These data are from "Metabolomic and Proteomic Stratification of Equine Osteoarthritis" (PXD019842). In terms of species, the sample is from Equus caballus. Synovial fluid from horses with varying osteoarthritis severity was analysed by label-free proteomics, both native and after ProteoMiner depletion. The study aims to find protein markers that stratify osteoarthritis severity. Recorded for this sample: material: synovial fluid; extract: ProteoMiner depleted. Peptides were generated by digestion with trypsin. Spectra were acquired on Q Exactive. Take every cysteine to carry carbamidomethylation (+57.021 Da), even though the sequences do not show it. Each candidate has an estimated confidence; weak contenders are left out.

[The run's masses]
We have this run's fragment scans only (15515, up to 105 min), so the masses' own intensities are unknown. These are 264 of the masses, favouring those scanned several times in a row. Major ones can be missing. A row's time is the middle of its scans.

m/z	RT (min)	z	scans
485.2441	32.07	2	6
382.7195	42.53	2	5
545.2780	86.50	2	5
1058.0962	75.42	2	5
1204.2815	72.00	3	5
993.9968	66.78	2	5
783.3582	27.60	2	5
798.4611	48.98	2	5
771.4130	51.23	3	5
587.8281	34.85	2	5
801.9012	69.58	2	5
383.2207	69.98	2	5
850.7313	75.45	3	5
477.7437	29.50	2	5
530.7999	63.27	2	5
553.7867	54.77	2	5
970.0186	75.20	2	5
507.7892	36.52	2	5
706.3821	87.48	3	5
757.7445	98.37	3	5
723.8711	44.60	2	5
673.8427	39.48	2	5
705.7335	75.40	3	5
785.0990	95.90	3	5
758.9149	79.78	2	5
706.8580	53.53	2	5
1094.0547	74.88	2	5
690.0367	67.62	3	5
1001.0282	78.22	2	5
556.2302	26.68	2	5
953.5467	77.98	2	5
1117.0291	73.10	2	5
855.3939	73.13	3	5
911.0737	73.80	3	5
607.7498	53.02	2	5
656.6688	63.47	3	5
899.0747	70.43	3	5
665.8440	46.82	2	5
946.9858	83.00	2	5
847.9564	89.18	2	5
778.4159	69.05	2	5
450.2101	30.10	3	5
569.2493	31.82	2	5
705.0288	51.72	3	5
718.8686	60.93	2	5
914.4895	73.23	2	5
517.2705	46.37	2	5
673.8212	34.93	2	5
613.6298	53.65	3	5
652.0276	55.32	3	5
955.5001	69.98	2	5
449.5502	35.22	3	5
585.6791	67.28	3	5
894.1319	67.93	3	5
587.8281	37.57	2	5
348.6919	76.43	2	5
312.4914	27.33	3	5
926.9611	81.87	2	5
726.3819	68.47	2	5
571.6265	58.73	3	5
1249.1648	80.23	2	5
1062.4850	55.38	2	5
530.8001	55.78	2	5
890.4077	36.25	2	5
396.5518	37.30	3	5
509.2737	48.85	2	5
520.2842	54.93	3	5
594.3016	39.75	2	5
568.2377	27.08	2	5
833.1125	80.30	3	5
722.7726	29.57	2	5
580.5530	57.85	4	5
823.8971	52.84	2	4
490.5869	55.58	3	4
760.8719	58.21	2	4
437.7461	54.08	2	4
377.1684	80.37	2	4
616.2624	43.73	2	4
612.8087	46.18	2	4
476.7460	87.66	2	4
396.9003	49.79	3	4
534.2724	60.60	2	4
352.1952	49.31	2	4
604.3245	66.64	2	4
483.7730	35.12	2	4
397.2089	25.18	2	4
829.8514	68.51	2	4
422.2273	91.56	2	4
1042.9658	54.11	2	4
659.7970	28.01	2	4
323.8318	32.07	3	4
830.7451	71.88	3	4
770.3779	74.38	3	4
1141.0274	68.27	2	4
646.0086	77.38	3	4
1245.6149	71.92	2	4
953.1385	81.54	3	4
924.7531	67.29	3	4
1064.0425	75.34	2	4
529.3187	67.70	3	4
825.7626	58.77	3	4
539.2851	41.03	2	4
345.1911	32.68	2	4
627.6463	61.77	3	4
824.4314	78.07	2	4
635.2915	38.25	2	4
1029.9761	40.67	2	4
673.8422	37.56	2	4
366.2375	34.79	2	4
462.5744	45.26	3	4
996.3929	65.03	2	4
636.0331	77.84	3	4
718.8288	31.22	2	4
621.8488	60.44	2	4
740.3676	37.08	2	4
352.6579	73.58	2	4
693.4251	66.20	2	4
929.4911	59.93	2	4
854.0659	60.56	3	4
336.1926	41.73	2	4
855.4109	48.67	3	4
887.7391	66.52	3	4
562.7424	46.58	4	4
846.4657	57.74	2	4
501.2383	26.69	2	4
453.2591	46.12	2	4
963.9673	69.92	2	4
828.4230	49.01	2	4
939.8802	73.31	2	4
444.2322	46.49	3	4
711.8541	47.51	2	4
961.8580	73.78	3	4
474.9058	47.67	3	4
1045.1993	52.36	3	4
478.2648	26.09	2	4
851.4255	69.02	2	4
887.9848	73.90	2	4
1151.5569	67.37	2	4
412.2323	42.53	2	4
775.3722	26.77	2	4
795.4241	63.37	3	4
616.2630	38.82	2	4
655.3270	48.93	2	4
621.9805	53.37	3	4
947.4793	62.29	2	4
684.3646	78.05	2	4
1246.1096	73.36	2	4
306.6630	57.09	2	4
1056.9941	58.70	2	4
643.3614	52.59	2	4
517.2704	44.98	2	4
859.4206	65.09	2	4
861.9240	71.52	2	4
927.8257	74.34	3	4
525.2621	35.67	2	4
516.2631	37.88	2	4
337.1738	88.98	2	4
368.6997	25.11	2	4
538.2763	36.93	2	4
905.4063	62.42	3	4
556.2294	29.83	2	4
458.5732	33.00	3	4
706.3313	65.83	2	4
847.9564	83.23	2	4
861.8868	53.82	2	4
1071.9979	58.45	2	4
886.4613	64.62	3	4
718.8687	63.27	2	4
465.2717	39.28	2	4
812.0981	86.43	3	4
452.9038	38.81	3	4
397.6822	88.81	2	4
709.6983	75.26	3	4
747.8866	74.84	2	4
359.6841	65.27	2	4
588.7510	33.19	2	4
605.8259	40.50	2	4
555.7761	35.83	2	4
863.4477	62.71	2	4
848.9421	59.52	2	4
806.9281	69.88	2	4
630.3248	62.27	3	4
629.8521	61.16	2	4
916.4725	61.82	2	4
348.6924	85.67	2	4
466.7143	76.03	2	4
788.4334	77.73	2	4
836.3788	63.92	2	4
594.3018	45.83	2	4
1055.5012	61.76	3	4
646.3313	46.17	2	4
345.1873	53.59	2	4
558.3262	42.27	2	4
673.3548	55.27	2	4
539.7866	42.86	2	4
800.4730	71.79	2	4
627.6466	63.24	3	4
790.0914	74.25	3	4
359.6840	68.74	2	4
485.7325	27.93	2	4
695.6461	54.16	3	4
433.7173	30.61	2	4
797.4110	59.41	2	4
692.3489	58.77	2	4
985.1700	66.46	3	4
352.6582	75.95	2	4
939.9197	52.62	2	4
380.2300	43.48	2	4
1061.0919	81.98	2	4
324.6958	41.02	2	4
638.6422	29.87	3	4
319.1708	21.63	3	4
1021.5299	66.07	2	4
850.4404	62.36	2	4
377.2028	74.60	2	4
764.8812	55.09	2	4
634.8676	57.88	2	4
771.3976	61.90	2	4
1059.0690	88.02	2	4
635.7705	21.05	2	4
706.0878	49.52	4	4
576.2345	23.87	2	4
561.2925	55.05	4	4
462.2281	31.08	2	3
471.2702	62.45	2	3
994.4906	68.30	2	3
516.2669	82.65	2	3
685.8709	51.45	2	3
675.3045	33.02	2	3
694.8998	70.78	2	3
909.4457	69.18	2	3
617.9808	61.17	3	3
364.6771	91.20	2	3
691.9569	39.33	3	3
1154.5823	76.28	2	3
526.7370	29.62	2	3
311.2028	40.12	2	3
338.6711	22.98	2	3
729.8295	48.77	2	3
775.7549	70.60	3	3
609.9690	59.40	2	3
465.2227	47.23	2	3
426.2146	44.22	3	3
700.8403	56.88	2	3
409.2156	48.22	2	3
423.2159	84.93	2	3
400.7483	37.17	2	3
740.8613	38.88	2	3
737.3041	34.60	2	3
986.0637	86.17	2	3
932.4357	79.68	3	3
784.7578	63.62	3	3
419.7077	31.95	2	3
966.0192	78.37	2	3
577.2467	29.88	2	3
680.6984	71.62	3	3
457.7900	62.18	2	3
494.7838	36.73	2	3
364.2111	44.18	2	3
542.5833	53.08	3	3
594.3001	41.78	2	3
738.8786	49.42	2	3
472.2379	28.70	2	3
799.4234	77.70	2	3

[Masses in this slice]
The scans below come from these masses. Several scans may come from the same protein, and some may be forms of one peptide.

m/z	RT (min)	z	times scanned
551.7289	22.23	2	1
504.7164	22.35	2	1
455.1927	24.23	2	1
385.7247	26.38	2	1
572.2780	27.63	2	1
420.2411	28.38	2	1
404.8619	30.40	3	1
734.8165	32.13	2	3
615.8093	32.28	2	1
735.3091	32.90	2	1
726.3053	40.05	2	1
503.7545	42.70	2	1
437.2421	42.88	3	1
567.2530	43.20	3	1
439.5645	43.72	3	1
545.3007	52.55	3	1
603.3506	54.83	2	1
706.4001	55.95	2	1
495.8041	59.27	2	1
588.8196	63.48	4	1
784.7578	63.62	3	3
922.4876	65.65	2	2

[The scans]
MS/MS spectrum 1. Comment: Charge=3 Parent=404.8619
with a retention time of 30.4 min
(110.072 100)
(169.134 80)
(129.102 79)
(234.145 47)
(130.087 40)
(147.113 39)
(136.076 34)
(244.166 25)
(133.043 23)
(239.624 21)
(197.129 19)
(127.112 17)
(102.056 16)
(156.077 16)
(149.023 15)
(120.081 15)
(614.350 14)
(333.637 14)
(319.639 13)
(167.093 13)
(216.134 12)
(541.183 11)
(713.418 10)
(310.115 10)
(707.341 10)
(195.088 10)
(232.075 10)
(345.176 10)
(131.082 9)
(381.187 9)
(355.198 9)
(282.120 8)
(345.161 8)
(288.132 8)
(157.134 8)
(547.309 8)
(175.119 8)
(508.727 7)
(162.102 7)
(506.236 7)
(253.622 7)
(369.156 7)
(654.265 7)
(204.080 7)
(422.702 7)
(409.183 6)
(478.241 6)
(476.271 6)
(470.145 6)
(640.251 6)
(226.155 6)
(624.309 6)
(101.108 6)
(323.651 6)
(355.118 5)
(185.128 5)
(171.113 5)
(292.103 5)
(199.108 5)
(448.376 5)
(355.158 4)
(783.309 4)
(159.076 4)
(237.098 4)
Possible identities:
1) PVDGHCALESK (99%)
From: Factor VII-activating protease (HABP2, A0A5F5PJC3)
Ion assignments:
101.11 → imm K
102.06 → imm E
110.07 → imm H
129.10 → y1-H2O
130.09 → y1-NH3
133.04 → imm C(cam)
147.11 → y1
157.13 → int AL-CO
167.09 → int GH-CO
169.13 → a2
185.13 → int AL
195.09 → int GH
197.13 → b2
204.08 → int CA-CO
216.13 → y2-H2O
232.08 → int CA
234.15 → y2
253.62 → b5^2
310.12 → int DGH
333.64 → b6^2
345.16 → int CAL
345.18 → y3-H2O
355.12 → int GHC
369.16 → b7^2
409.18 → int VDGH
422.70 → y7^2
470.15 → int DGHC
476.27 → y4
478.24 → a5
506.24 → b5
508.73 → y9^2
547.31 → y5
707.34 → y6

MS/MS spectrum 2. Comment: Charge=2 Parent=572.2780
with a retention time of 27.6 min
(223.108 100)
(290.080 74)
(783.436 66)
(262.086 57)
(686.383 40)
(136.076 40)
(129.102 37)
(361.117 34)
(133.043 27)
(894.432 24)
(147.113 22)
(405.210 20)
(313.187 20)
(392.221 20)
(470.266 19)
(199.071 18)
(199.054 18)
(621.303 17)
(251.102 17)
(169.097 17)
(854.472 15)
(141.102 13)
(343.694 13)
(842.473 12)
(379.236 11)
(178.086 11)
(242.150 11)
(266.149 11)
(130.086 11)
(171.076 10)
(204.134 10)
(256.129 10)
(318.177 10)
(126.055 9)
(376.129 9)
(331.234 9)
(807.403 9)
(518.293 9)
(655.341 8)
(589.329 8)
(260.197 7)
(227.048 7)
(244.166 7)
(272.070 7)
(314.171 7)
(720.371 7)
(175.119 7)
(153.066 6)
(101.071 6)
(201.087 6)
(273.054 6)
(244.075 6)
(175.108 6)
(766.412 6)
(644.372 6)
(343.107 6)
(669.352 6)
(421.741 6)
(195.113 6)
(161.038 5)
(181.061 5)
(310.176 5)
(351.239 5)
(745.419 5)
Possible identities:
1) CEAPPAISNGK (99%)
From: a variant or close relative of Complement component 4 binding protein alpha (C4BPA, A0A3Q2HVB6)
Ion assignments:
129.10 → y1-H2O
130.09 → y1-NH3
133.04 → a1
141.10 → int AP-CO
147.11 → y1
169.10 → int AP
195.11 → int PP
201.09 → int EA
204.13 → y2
262.09 → a2
266.15 → int APP
272.07 → b2-H2O
290.08 → b2
318.18 → y3
343.11 → b3-H2O
343.69 → y7^2
361.12 → b3
379.24 → int PPAI
392.22 → y8^2
405.21 → y4
518.29 → y5
589.33 → y6
669.35 → y7-NH3
686.38 → y7
766.41 → y8-NH3
783.44 → y8
854.47 → y9
Probable co-eluting peptide: SYSSVSCQVK, charge 2, m/z 572.77; its peaks: b2 251.10, y5 621.30, y6 720.37, y7 807.40, y8 894.43

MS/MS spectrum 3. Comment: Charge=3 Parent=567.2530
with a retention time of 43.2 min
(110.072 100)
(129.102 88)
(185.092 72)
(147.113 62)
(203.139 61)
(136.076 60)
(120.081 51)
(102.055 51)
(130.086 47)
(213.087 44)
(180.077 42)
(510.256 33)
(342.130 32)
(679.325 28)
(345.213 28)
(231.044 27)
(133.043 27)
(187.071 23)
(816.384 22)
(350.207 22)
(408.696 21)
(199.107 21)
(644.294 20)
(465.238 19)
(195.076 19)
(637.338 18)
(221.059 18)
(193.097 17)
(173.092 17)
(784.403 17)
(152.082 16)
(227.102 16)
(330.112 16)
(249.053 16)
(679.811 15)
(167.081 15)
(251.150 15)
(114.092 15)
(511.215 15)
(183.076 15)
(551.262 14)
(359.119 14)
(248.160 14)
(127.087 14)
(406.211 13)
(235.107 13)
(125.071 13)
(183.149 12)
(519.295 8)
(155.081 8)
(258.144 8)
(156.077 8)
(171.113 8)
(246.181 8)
Possible identities:
1) DPEAGEGDLHCLCVK (99%)
From: Multifunctional fusion protein (LOC100630489, F6RMK1)
Ion assignments:
102.06 → imm E
110.07 → imm H
129.10 → y1-H2O
130.09 → y1-NH3
133.04 → imm C(cam)
147.11 → y1
185.09 → a2
195.08 → b2-H2O
213.09 → b2
246.18 → y2
342.13 → b3
359.12 → int GEGD
406.21 → y3
408.70 → y6^2
465.24 → y7^2
511.22 → b10^2
519.30 → y4
551.26 → y9^2
644.29 → y11^2
679.33 → y5
679.81 → y12^2
816.38 → y6

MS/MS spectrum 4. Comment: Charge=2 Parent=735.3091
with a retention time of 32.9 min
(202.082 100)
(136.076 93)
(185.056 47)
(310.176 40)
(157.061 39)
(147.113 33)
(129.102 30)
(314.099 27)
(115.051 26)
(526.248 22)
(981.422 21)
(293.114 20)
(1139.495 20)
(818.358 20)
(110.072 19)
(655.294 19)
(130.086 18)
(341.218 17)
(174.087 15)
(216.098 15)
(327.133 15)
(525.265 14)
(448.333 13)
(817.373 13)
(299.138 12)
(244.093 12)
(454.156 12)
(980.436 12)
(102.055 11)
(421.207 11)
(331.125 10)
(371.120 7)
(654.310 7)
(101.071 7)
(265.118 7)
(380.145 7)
Possible identities:
1) SNEGTYYESQ[Deamidated]YK (80%)
From: Ceruloplasmin (CP, F6PQ46), if the peptide is right
Ion assignments:
102.06 → imm E
129.10 → y1-H2O
130.09 → y1-NH3
136.08 → imm Y
147.11 → y1
174.09 → a2
185.06 → b2-NH3
202.08 → b2
216.10 → int NE-CO
244.09 → int NE
265.12 → int TY
293.11 → int YE
299.14 → int YY-CO
310.18 → y2
314.10 → b3-NH3
327.13 → int YY
331.13 → b3
371.12 → b4-NH3
380.15 → int YES
421.21 → y3-H2O
526.25 → y4
655.29 → y5
818.36 → y6
981.42 → y7
1139.50 → y9

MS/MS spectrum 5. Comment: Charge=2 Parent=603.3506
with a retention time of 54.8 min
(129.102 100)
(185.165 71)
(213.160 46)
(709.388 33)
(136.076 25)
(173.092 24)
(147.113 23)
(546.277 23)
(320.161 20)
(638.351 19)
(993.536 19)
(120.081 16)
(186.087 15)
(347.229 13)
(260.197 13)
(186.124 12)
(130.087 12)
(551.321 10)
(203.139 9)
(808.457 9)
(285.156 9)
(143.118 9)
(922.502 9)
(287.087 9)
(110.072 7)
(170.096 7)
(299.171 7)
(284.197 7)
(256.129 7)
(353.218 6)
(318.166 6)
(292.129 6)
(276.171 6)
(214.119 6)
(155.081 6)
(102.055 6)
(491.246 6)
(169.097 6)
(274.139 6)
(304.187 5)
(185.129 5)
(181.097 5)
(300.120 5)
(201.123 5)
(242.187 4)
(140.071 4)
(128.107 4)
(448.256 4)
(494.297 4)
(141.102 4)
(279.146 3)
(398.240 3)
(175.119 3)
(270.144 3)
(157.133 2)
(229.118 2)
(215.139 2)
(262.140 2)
Possible identities:
1) VLANVASGFSLK (99%)
From: Kallikrein B1 (KLKB1, A0A9L0S4R5)
Ion assignments:
120.08 → imm F
129.10 → y1-H2O
130.09 → y1-NH3
147.11 → y1
157.13 → int LA-CO
185.13 → int LA
185.17 → a2
186.09 → int AN
186.12 → int NV-CO
201.12 → int SL
213.16 → b2
214.12 → int NV
242.19 → y2-H2O
260.20 → y2
284.20 → b3
285.16 → int ANV
292.13 → int SGF
299.17 → int LAN
347.23 → y3
398.24 → b4
494.30 → y4
551.32 → y5
638.35 → y6
709.39 → y7
808.46 → y8
922.50 → y9
993.54 → y10

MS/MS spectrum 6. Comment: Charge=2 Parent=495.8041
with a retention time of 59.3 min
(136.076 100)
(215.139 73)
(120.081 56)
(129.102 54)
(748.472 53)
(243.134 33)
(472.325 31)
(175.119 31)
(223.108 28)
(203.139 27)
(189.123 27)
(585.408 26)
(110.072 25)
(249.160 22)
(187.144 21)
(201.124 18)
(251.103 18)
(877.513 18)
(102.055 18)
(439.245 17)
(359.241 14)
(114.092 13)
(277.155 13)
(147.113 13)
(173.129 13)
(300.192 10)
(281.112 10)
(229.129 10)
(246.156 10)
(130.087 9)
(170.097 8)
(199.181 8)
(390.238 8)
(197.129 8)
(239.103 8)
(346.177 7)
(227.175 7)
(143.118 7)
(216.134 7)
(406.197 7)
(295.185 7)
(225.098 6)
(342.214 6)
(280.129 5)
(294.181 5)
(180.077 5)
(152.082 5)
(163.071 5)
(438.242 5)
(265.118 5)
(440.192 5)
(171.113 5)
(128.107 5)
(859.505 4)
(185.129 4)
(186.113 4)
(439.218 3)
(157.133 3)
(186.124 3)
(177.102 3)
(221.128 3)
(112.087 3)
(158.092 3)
Possible identities:
1) LEYLLLAR (99%)
From: Insulin-like growth factor-binding protein complex acid labile subunit (IGFALS, A0A3Q2LBE4)
Ion assignments:
102.06 → imm E
112.09 → imm R-NH3
136.08 → imm Y
157.13 → int LA-CO
158.09 → y1-NH3
175.12 → y1
185.13 → int LA
199.18 → int LL-CO
215.14 → a2
227.18 → int LL
229.13 → y2-NH3
243.13 → b2
246.16 → y2
249.16 → int YL-CO
277.16 → int YL
342.21 → y3-NH3
359.24 → y3
390.24 → int YLL
406.20 → b3
472.33 → y4
585.41 → y5
748.47 → y6
859.51 → y7-H2O
877.51 → y7

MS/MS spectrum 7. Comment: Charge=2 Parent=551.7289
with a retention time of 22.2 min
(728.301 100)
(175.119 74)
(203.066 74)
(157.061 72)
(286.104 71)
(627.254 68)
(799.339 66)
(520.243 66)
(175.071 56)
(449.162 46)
Possible identities:
1) SDTATCYER (99%)
From: Complement factor H (CFH, F7E3H8)
Ion assignments:
175.07 → a2
175.12 → y1
203.07 → b2
286.10 → b3-H2O
627.25 → y4
728.30 → y5
799.34 → y6

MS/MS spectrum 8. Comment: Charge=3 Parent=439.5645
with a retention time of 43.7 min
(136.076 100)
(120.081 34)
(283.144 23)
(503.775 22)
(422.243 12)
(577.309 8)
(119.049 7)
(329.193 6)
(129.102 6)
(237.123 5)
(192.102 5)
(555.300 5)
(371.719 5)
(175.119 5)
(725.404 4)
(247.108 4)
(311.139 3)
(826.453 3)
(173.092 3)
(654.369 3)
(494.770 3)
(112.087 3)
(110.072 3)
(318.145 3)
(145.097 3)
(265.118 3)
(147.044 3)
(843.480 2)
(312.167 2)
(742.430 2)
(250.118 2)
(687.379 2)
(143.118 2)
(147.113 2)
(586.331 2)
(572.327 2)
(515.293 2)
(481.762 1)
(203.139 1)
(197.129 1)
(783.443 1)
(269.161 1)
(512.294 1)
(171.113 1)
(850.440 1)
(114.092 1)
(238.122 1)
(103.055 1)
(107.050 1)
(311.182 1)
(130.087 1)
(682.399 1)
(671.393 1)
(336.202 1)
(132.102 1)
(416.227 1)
Possible identities:
1) YFYTAVSRPGR (99%)
From: Butyrophilin subfamily 1 member A1-like (LOC100059994, A0A5F5PI45)
Ion assignments:
112.09 → imm R-NH3
120.08 → imm F
136.08 → imm Y
143.12 → int AV-CO
145.10 → int TA-CO
171.11 → int AV
173.09 → int TA
175.12 → y1
237.12 → int YT-CO
247.11 → int YT-H2O
265.12 → int YT
283.14 → a2
311.14 → b2
311.18 → y3-H2O
312.17 → y3-NH3
329.19 → y3
336.20 → y6^2
371.72 → y7^2
422.24 → y8^2
494.77 → y9-H2O^2
503.78 → y9^2
555.30 → y5-NH3
572.33 → y5
577.31 → y10^2
654.37 → y6-NH3
671.39 → y6
725.40 → y7-NH3
742.43 → y7
826.45 → y8-NH3
843.48 → y8

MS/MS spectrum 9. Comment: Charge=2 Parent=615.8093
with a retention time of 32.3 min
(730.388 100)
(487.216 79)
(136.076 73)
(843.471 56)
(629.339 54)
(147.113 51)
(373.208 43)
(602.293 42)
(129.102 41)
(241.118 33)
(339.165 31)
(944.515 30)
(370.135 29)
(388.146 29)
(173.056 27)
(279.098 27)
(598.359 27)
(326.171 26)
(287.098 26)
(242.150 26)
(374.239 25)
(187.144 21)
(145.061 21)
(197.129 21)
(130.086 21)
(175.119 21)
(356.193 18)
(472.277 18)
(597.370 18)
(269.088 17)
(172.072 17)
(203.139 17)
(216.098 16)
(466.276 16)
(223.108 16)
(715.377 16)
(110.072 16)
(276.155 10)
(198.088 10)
Possible identities:
1) DGNTLTYYRK (99%)
From: Complement component C9 (C9, P48770)
Ion assignments:
129.10 → y1-H2O
130.09 → y1-NH3
136.08 → imm Y
145.06 → a2
147.11 → y1
172.07 → int GN
173.06 → b2
198.09 → int NT-H2O
216.10 → int NT
269.09 → b3-H2O
287.10 → b3
370.14 → b4-H2O
388.15 → b4
466.28 → y3
629.34 → y4
730.39 → y5
843.47 → y6
944.52 → y7

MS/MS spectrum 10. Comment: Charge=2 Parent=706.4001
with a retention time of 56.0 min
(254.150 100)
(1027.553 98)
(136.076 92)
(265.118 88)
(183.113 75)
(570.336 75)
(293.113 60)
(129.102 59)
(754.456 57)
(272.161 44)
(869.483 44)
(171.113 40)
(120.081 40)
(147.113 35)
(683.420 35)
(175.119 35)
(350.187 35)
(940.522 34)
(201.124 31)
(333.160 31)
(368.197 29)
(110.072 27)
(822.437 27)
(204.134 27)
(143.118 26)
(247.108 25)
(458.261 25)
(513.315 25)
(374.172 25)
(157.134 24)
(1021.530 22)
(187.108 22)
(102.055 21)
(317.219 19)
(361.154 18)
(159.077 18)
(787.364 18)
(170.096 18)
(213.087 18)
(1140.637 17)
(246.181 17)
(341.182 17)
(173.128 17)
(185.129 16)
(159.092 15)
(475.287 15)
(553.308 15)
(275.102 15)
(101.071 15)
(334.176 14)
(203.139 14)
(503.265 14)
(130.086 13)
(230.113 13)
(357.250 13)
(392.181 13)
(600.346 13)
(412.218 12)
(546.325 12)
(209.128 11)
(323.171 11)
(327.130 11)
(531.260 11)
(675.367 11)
Possible identities:
1) LSALSADALGPLQR (99%)
From: Insulin-like growth factor-binding protein complex acid labile subunit (IGFALS, A0A3Q2LBE4)
Ion assignments:
101.07 → imm Q
173.13 → a2
175.12 → y1
183.11 → b2-H2O
201.12 → b2
254.15 → b3-H2O
272.16 → b3
513.32 → y4
553.31 → y5-NH3
570.34 → y5
683.42 → y6
754.46 → y7
869.48 → y8
940.52 → y9
1027.55 → y10
1140.64 → y11

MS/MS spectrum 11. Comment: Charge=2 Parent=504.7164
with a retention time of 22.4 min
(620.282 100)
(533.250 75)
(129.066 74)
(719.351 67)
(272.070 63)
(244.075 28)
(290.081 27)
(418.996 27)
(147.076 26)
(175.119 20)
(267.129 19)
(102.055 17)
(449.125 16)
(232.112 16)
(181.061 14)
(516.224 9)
Possible identities:
1) ECVSPCTR (99%)
From: von Willebrand factor (VWF, A0A9L0R734)
Ion assignments:
102.06 → a1
175.12 → y1
267.13 → y4^2
272.07 → b2-H2O
290.08 → b2
516.22 → y4-NH3
533.25 → y4
620.28 → y5
719.35 → y6

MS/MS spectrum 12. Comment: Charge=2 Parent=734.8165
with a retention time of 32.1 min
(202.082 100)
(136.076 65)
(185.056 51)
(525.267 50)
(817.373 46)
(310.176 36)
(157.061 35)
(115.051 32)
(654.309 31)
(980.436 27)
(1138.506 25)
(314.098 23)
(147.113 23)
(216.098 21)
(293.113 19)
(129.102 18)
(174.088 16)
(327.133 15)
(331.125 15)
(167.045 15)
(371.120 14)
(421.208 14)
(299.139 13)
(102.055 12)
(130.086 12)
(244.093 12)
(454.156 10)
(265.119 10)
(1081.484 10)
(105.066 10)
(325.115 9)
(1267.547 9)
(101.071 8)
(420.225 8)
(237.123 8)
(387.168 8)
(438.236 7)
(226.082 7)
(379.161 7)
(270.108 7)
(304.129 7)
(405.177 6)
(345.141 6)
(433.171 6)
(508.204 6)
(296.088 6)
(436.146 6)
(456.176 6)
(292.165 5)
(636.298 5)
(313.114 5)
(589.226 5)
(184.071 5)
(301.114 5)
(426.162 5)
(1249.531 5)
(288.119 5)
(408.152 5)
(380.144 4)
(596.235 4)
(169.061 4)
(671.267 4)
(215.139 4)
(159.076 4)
Possible identities:
1) SNEGTYYESQYK (99%)
From: Ceruloplasmin (CP, F6PQ46)
Ion assignments:
101.07 → imm Q
102.06 → imm E
129.10 → y1-H2O
130.09 → y1-NH3
136.08 → imm Y
147.11 → y1
159.08 → int GT
174.09 → a2
184.07 → b2-H2O
185.06 → b2-NH3
202.08 → b2
216.10 → int SQ
226.08 → int NE-H2O
237.12 → int TY-CO
244.09 → int NE
265.12 → int TY
270.11 → int EGT-H2O
288.12 → int EGT
292.17 → y2-H2O
293.11 → int YE
299.14 → int YY-CO
301.11 → int NEG
310.18 → y2
313.11 → b3-H2O
314.10 → b3-NH3
327.13 → int YY
331.13 → b3
345.14 → int ESQ
371.12 → b4-NH3
379.16 → int SQY
380.14 → int YES
420.23 → y3-H2O
421.21 → y3-NH3
438.24 → y3
456.18 → int YYE
508.20 → int YESQ
525.27 → y4
636.30 → y5-H2O
654.31 → y5
817.37 → y6
980.44 → y7
1081.48 → y8
1138.51 → y9
1249.53 → y10-H2O
1267.55 → y10

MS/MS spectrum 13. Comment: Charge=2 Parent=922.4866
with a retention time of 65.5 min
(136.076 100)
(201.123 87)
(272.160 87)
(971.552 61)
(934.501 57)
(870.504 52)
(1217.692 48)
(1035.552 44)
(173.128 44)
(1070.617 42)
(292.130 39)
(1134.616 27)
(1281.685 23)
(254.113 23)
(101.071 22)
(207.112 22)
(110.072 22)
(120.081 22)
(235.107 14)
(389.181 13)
Possible identities:
1) SLAYQFVTPLTSM[Oxidation]TIR (65%)
2) SLAYQFVTP[Oxidation]LTSMTIR (25%)
Positional isomers that this scan does not fully resolve.
From: Inter-alpha-trypsin inhibitor heavy chain H1 (ITIH1, A0A9L0S1S1)
Ion assignments under the best match:
101.07 → imm Q
120.08 → imm F
136.08 → imm Y
173.13 → a2
201.12 → b2
207.11 → int AY-CO
235.11 → int AY
272.16 → b3
292.13 → int YQ
870.50 → y8-CH4SO
934.50 → y8
971.55 → y9-CH4SO
1035.55 → y9
1070.62 → y10-CH4SO
1134.62 → y10
1217.69 → y11-CH4SO
1281.69 → y11

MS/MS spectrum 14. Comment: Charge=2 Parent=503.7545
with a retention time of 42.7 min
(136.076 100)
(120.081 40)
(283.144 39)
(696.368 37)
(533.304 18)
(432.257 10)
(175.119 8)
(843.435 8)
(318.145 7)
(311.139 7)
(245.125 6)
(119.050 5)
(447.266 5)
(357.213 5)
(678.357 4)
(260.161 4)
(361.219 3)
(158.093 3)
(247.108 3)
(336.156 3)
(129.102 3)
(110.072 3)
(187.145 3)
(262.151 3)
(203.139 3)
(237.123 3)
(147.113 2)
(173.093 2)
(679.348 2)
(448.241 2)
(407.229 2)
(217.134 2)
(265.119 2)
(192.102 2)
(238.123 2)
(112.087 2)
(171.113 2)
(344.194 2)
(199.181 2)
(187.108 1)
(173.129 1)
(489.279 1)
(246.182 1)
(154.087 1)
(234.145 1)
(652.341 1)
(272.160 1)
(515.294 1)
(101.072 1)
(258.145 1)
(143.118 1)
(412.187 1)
Against scan 8, this peptide measures about 310.18 Da lighter. Recurring here: that scan's b2 and y1. Moved by the same mass: scan 8's y5 to 262.15 (y2 here), y6 to 361.22 (y3 here), y7 to 432.26 (y4 here), y8 to 533.30 (y5 here).
Possible identities:
1) YFYTAVSR (99%)
From: Butyrophilin subfamily 1 member A1-like (LOC100059994, A0A5F5PI45)
Ion assignments:
112.09 → imm R-NH3
120.08 → imm F
136.08 → imm Y
143.12 → int AV-CO
158.09 → y1-NH3
171.11 → int AV
173.09 → int TA
175.12 → y1
187.11 → int VS
237.12 → int YT-CO
245.13 → y2-NH3
247.11 → int YT-H2O
258.15 → int AVS
262.15 → y2
265.12 → int YT
272.16 → int TAV
283.14 → a2
311.14 → b2
318.15 → int YTA-H2O
336.16 → int YTA
344.19 → y3-NH3
361.22 → y3
412.19 → int FYT
432.26 → y4
515.29 → y5-H2O
533.30 → y5
678.36 → y6-H2O
696.37 → y6
843.44 → y7

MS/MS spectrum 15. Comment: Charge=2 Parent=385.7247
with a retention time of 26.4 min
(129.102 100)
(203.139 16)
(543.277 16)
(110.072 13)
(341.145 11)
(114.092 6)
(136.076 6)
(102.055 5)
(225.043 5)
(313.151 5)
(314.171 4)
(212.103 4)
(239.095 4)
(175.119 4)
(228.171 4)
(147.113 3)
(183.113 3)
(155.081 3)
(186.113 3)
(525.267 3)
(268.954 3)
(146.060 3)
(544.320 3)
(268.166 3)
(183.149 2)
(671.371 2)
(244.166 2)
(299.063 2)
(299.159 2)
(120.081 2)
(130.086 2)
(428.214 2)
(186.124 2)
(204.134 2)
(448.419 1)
Possible identities:
1) KVSDPPK (90%)
From: Variable charge Y-linked palindromic region P8 (VCY@, D1LU80)
Ion assignments:
129.10 → y1-H2O
130.09 → y1-NH3
147.11 → y1
228.17 → b2
244.17 → y2
525.27 → y5-H2O
543.28 → y5

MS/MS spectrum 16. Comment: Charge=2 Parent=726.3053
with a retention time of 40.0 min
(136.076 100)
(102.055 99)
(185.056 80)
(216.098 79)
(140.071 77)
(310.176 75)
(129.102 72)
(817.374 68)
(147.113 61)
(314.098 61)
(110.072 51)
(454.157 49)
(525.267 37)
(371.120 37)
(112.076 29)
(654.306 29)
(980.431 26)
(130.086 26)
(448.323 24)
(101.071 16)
Against scan 12, the neutral mass is about 17.02 Da lighter. Shared peaks include that scan's y1, y2, y4, y5, y6 and y7. Shifted by that mass: that scan's b2 to 185.06, b3 to 314.10.
Possible identities:
1) SN[Ammonia-loss]EGTYYESQYK (75%)
From: Ceruloplasmin (CP, F6PQ46), if the peptide is right
Ion assignments:
101.07 → imm Q
102.06 → imm E
129.10 → y1-H2O
130.09 → y1-NH3
136.08 → imm Y
147.11 → y1
185.06 → b2
216.10 → int SQ
310.18 → y2
314.10 → b3
371.12 → b4
454.16 → b5-H2O
525.27 → y4
654.31 → y5
817.37 → y6
980.43 → y7

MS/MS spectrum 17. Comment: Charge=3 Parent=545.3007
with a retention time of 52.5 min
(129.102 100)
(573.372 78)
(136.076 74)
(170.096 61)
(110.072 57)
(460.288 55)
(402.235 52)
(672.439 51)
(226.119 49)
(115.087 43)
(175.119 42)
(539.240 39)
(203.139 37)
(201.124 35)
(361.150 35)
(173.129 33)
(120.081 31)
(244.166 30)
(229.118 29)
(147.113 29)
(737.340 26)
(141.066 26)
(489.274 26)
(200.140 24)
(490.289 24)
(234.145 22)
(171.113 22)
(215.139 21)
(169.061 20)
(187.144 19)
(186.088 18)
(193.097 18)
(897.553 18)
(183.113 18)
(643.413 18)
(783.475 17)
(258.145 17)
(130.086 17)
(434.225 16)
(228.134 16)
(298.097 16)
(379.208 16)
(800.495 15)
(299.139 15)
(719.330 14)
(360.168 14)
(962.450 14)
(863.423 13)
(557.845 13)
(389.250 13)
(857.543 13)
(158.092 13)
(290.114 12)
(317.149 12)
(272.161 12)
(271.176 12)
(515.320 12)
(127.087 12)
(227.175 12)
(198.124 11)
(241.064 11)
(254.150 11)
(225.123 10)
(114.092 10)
Possible identities:
1) AGLHCPTPQVIATIR (99%)
From: Multifunctional fusion protein (LOC100630489, F6RMK1)
Ion assignments:
110.07 → imm H
158.09 → y1-NH3
175.12 → y1
271.18 → y2-NH3
360.17 → b7-H2O^2
379.21 → b4
389.25 → y3
460.29 → y4
539.24 → b5
573.37 → y5
672.44 → y6
719.33 → b7-H2O
737.34 → b7
783.48 → y7-NH3
800.50 → y7
897.55 → y8
962.45 → b9
Probable co-eluting peptide: ANGYLGTVTIKIPASK, charge 3, m/z 544.98; its peaks: y1 147.11, b2 186.09, y2 234.15, y4 402.24, y5 515.32, y6 643.41, y8 857.54

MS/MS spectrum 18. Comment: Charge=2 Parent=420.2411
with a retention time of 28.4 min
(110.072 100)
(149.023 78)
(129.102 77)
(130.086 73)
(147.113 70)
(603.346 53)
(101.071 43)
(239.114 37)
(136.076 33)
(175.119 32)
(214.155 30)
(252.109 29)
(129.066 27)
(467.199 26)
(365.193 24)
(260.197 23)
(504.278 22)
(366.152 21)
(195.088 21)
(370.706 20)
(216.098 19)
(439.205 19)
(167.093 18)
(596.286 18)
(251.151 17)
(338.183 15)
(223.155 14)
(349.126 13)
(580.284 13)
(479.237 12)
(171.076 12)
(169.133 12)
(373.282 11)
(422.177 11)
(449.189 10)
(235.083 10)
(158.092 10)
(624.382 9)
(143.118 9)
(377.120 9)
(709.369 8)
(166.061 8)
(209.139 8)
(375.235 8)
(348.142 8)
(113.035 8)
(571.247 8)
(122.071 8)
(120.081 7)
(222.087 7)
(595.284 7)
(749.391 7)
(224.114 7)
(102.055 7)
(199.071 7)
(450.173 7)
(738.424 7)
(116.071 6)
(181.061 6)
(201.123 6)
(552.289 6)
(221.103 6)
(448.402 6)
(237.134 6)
Possible identities:
1) TNNHILK (99%)
From: Serpin family D member 1 (SERPIND1, F7BM31)
Ion assignments:
110.07 → imm H
129.10 → y1-H2O
130.09 → y1-NH3
147.11 → y1
199.07 → b2-NH3
216.10 → b2
260.20 → y2
338.18 → b6-H2O^2
365.19 → int NHI
366.15 → int NNH
373.28 → y3
439.21 → a4
449.19 → b4-H2O
450.17 → b4-NH3
467.20 → b4
479.24 → int NNHI
552.29 → a5
580.28 → b5
624.38 → y5
738.42 → y6

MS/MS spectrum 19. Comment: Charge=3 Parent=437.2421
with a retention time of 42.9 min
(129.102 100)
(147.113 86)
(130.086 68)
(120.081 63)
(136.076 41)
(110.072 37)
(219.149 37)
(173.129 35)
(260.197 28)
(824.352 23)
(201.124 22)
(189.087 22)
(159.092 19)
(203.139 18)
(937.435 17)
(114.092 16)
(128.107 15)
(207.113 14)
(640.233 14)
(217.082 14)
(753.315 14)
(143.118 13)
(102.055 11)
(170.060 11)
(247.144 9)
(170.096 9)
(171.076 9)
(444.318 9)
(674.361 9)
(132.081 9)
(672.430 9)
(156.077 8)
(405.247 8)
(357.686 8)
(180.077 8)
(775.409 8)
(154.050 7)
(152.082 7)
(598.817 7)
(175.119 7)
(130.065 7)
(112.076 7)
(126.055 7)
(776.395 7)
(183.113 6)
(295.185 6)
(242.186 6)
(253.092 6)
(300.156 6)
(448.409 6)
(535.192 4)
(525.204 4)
Possible identities:
1) ISENGHDIALIK (99%)
From: Kallikrein B1 (KLKB1, A0A9L0S4R5)
Ion assignments:
102.06 → imm E
110.07 → imm H
129.10 → y1-H2O
130.09 → y1-NH3
147.11 → y1
173.13 → a2
183.11 → b2-H2O
201.12 → b2
242.19 → y2-H2O
260.20 → y2
300.16 → int DIA
405.25 → y7^2
444.32 → y4
598.82 → y11^2
672.43 → y6
753.32 → b7
937.44 → b9

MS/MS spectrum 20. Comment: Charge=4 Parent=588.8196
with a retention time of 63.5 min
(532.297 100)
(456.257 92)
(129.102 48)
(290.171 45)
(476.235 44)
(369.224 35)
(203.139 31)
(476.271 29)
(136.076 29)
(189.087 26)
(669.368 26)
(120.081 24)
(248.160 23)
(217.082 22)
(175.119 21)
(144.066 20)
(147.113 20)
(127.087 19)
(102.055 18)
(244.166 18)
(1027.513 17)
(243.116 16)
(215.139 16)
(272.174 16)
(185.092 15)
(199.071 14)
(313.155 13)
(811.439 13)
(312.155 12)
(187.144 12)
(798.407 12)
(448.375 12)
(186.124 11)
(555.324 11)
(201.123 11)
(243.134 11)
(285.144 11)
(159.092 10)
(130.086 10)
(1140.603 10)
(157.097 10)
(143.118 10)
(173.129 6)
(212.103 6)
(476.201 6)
Possible identities:
1) DTLTSRPAQGIVTTLENVSPPR (90%)
From: Fibronectin (FN1, Q28377)
Ion assignments:
102.06 → imm E
175.12 → y1
189.09 → a2
199.07 → b2-H2O
217.08 → b2
272.17 → y2
312.16 → b3-H2O
369.22 → y3
456.26 → y4
555.32 → y5
669.37 → y6
798.41 → y7
1027.51 → b10
1140.60 → b11

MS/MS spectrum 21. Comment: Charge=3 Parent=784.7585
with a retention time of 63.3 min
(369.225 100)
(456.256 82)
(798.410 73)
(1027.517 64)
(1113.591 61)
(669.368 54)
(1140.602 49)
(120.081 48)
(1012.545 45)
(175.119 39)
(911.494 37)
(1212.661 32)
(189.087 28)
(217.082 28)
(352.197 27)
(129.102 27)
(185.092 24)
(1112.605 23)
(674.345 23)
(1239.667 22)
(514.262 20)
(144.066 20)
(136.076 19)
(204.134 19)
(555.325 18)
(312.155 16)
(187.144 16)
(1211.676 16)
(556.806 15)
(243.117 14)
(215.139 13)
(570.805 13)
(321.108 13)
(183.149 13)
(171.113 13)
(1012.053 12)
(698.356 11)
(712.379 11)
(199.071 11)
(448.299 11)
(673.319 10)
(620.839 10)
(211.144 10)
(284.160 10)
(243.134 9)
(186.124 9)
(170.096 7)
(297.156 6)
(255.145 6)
Same neutral mass as scan 20, in a different charge state and at about the same time. Shared peaks include scan 20's b10, b11, y1, y3, y4, y5, y6 and y7.
Possible identities:
1) DTLTSRPAQGIVTTLENVSPPR (99%)
From: Fibronectin (FN1, Q28377)
Ion assignments:
171.11 → int GI
175.12 → y1
185.09 → int SP
187.14 → int TL-CO
189.09 → a2
199.07 → b2-H2O
215.14 → int TL
217.08 → b2
243.13 → int LE
255.15 → y2-NH3
284.16 → int VSP
297.16 → int PAQ
312.16 → b3-H2O
352.20 → y3-NH3
369.23 → y3
456.26 → y4
514.26 → b10^2
555.33 → y5
570.81 → b11^2
669.37 → y6
674.35 → b6
712.38 → b14-H2O^2
798.41 → y7
911.49 → y8
1012.05 → y19^2
1012.55 → y9
1027.52 → b10
1112.61 → a11
1113.59 → y10
1140.60 → b11
1211.68 → a12
1212.66 → y11
1239.67 → b12

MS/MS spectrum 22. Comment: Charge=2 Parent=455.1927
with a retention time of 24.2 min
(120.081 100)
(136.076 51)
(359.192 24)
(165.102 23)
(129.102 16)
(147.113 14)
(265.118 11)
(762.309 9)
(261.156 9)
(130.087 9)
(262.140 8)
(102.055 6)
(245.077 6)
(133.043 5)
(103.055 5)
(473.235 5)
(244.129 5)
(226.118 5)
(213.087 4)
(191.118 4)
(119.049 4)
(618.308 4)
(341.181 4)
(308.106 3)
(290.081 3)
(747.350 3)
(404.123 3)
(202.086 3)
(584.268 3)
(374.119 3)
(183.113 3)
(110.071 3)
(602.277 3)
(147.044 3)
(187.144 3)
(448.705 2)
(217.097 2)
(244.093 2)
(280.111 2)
Possible identities:
1) FCENPDK (99%)
From: Coagulation factor V (F5, F7DZ01)
Ion assignments:
102.06 → imm E
120.08 → imm F
129.10 → y1-H2O
130.09 → y1-NH3
133.04 → imm C(cam)
147.11 → y1
213.09 → int PD
244.09 → int EN
244.13 → y2-H2O
262.14 → y2
280.11 → a2
290.08 → int CE
308.11 → b2
341.18 → y3-H2O
359.19 → y3
404.12 → int CEN
473.24 → y4
584.27 → y5-H2O
602.28 → y5
762.31 → y6

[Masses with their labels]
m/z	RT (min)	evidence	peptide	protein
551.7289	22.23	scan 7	SDTATCYER	CFH
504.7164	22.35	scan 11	ECVSPCTR	VWF
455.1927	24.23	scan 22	FCENPDK	Coagulation factor V (F7DZ01)
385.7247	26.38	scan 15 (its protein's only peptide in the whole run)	KVSDPPK	VCY@ (rests on one peptide)
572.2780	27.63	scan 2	CEAPPAISNGK	a variant or close relative of C4BPA
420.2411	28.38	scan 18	TNNHILK	SERPIND1
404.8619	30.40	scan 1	PVDGHCALESK	HABP2
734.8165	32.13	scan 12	SNEGTYYESQYK	Ceruloplasmin (F6PQ46)
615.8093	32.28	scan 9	DGNTLTYYRK	C9
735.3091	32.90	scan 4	SNEGTYYESQ[Deamidated]YK (uncertain)	Ceruloplasmin (F6PQ46), if the peptide is right
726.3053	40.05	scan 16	SN[Ammonia-loss]EGTYYESQYK (uncertain)	Ceruloplasmin (F6PQ46), if the peptide is right
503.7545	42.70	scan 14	YFYTAVSR	Butyrophilin subfamily 1 member A1-like (A0A5F5PI45)
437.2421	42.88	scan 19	ISENGHDIALIK	KLKB1
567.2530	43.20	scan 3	DPEAGEGDLHCLCVK	Multifunctional fusion protein (F6RMK1)
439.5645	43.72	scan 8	YFYTAVSRPGR	Butyrophilin subfamily 1 member A1-like (A0A5F5PI45)
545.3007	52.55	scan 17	AGLHCPTPQVIATIR	Multifunctional fusion protein (F6RMK1)
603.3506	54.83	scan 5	VLANVASGFSLK	KLKB1
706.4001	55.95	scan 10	LSALSADALGPLQR	IGFALS
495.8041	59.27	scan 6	LEYLLLAR	IGFALS
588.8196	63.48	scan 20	DTLTSRPAQGIVTTLENVSPPR	FN1
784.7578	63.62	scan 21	DTLTSRPAQGIVTTLENVSPPR	FN1
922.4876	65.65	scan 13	SLAYQFVTPLTSM[Oxidation]TIR (site uncertain)	ITIH1

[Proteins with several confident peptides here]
- Scans 3 and 17: 2 peptides of Multifunctional fusion protein (LOC100630489, F6RMK1). These scans cover residues 36-50 and 68-82 of its 111 residues.
- Scans 5 and 19: 2 peptides of Kallikrein B1 (KLKB1, A0A9L0S4R5). These scans cover residues 181-192 and 477-488 of its 637 residues.
- Scans 6 and 10: 2 peptides of Insulin-like growth factor-binding protein complex acid labile subunit (IGFALS, A0A3Q2LBE4). These scans cover residues 698-705 and 708-721 of its 843 residues.
- Scans 8 and 14: 2 peptides of Butyrophilin subfamily 1 member A1-like (LOC100059994, A0A5F5PI45). These scans cover residues 29-39 of its 592 residues.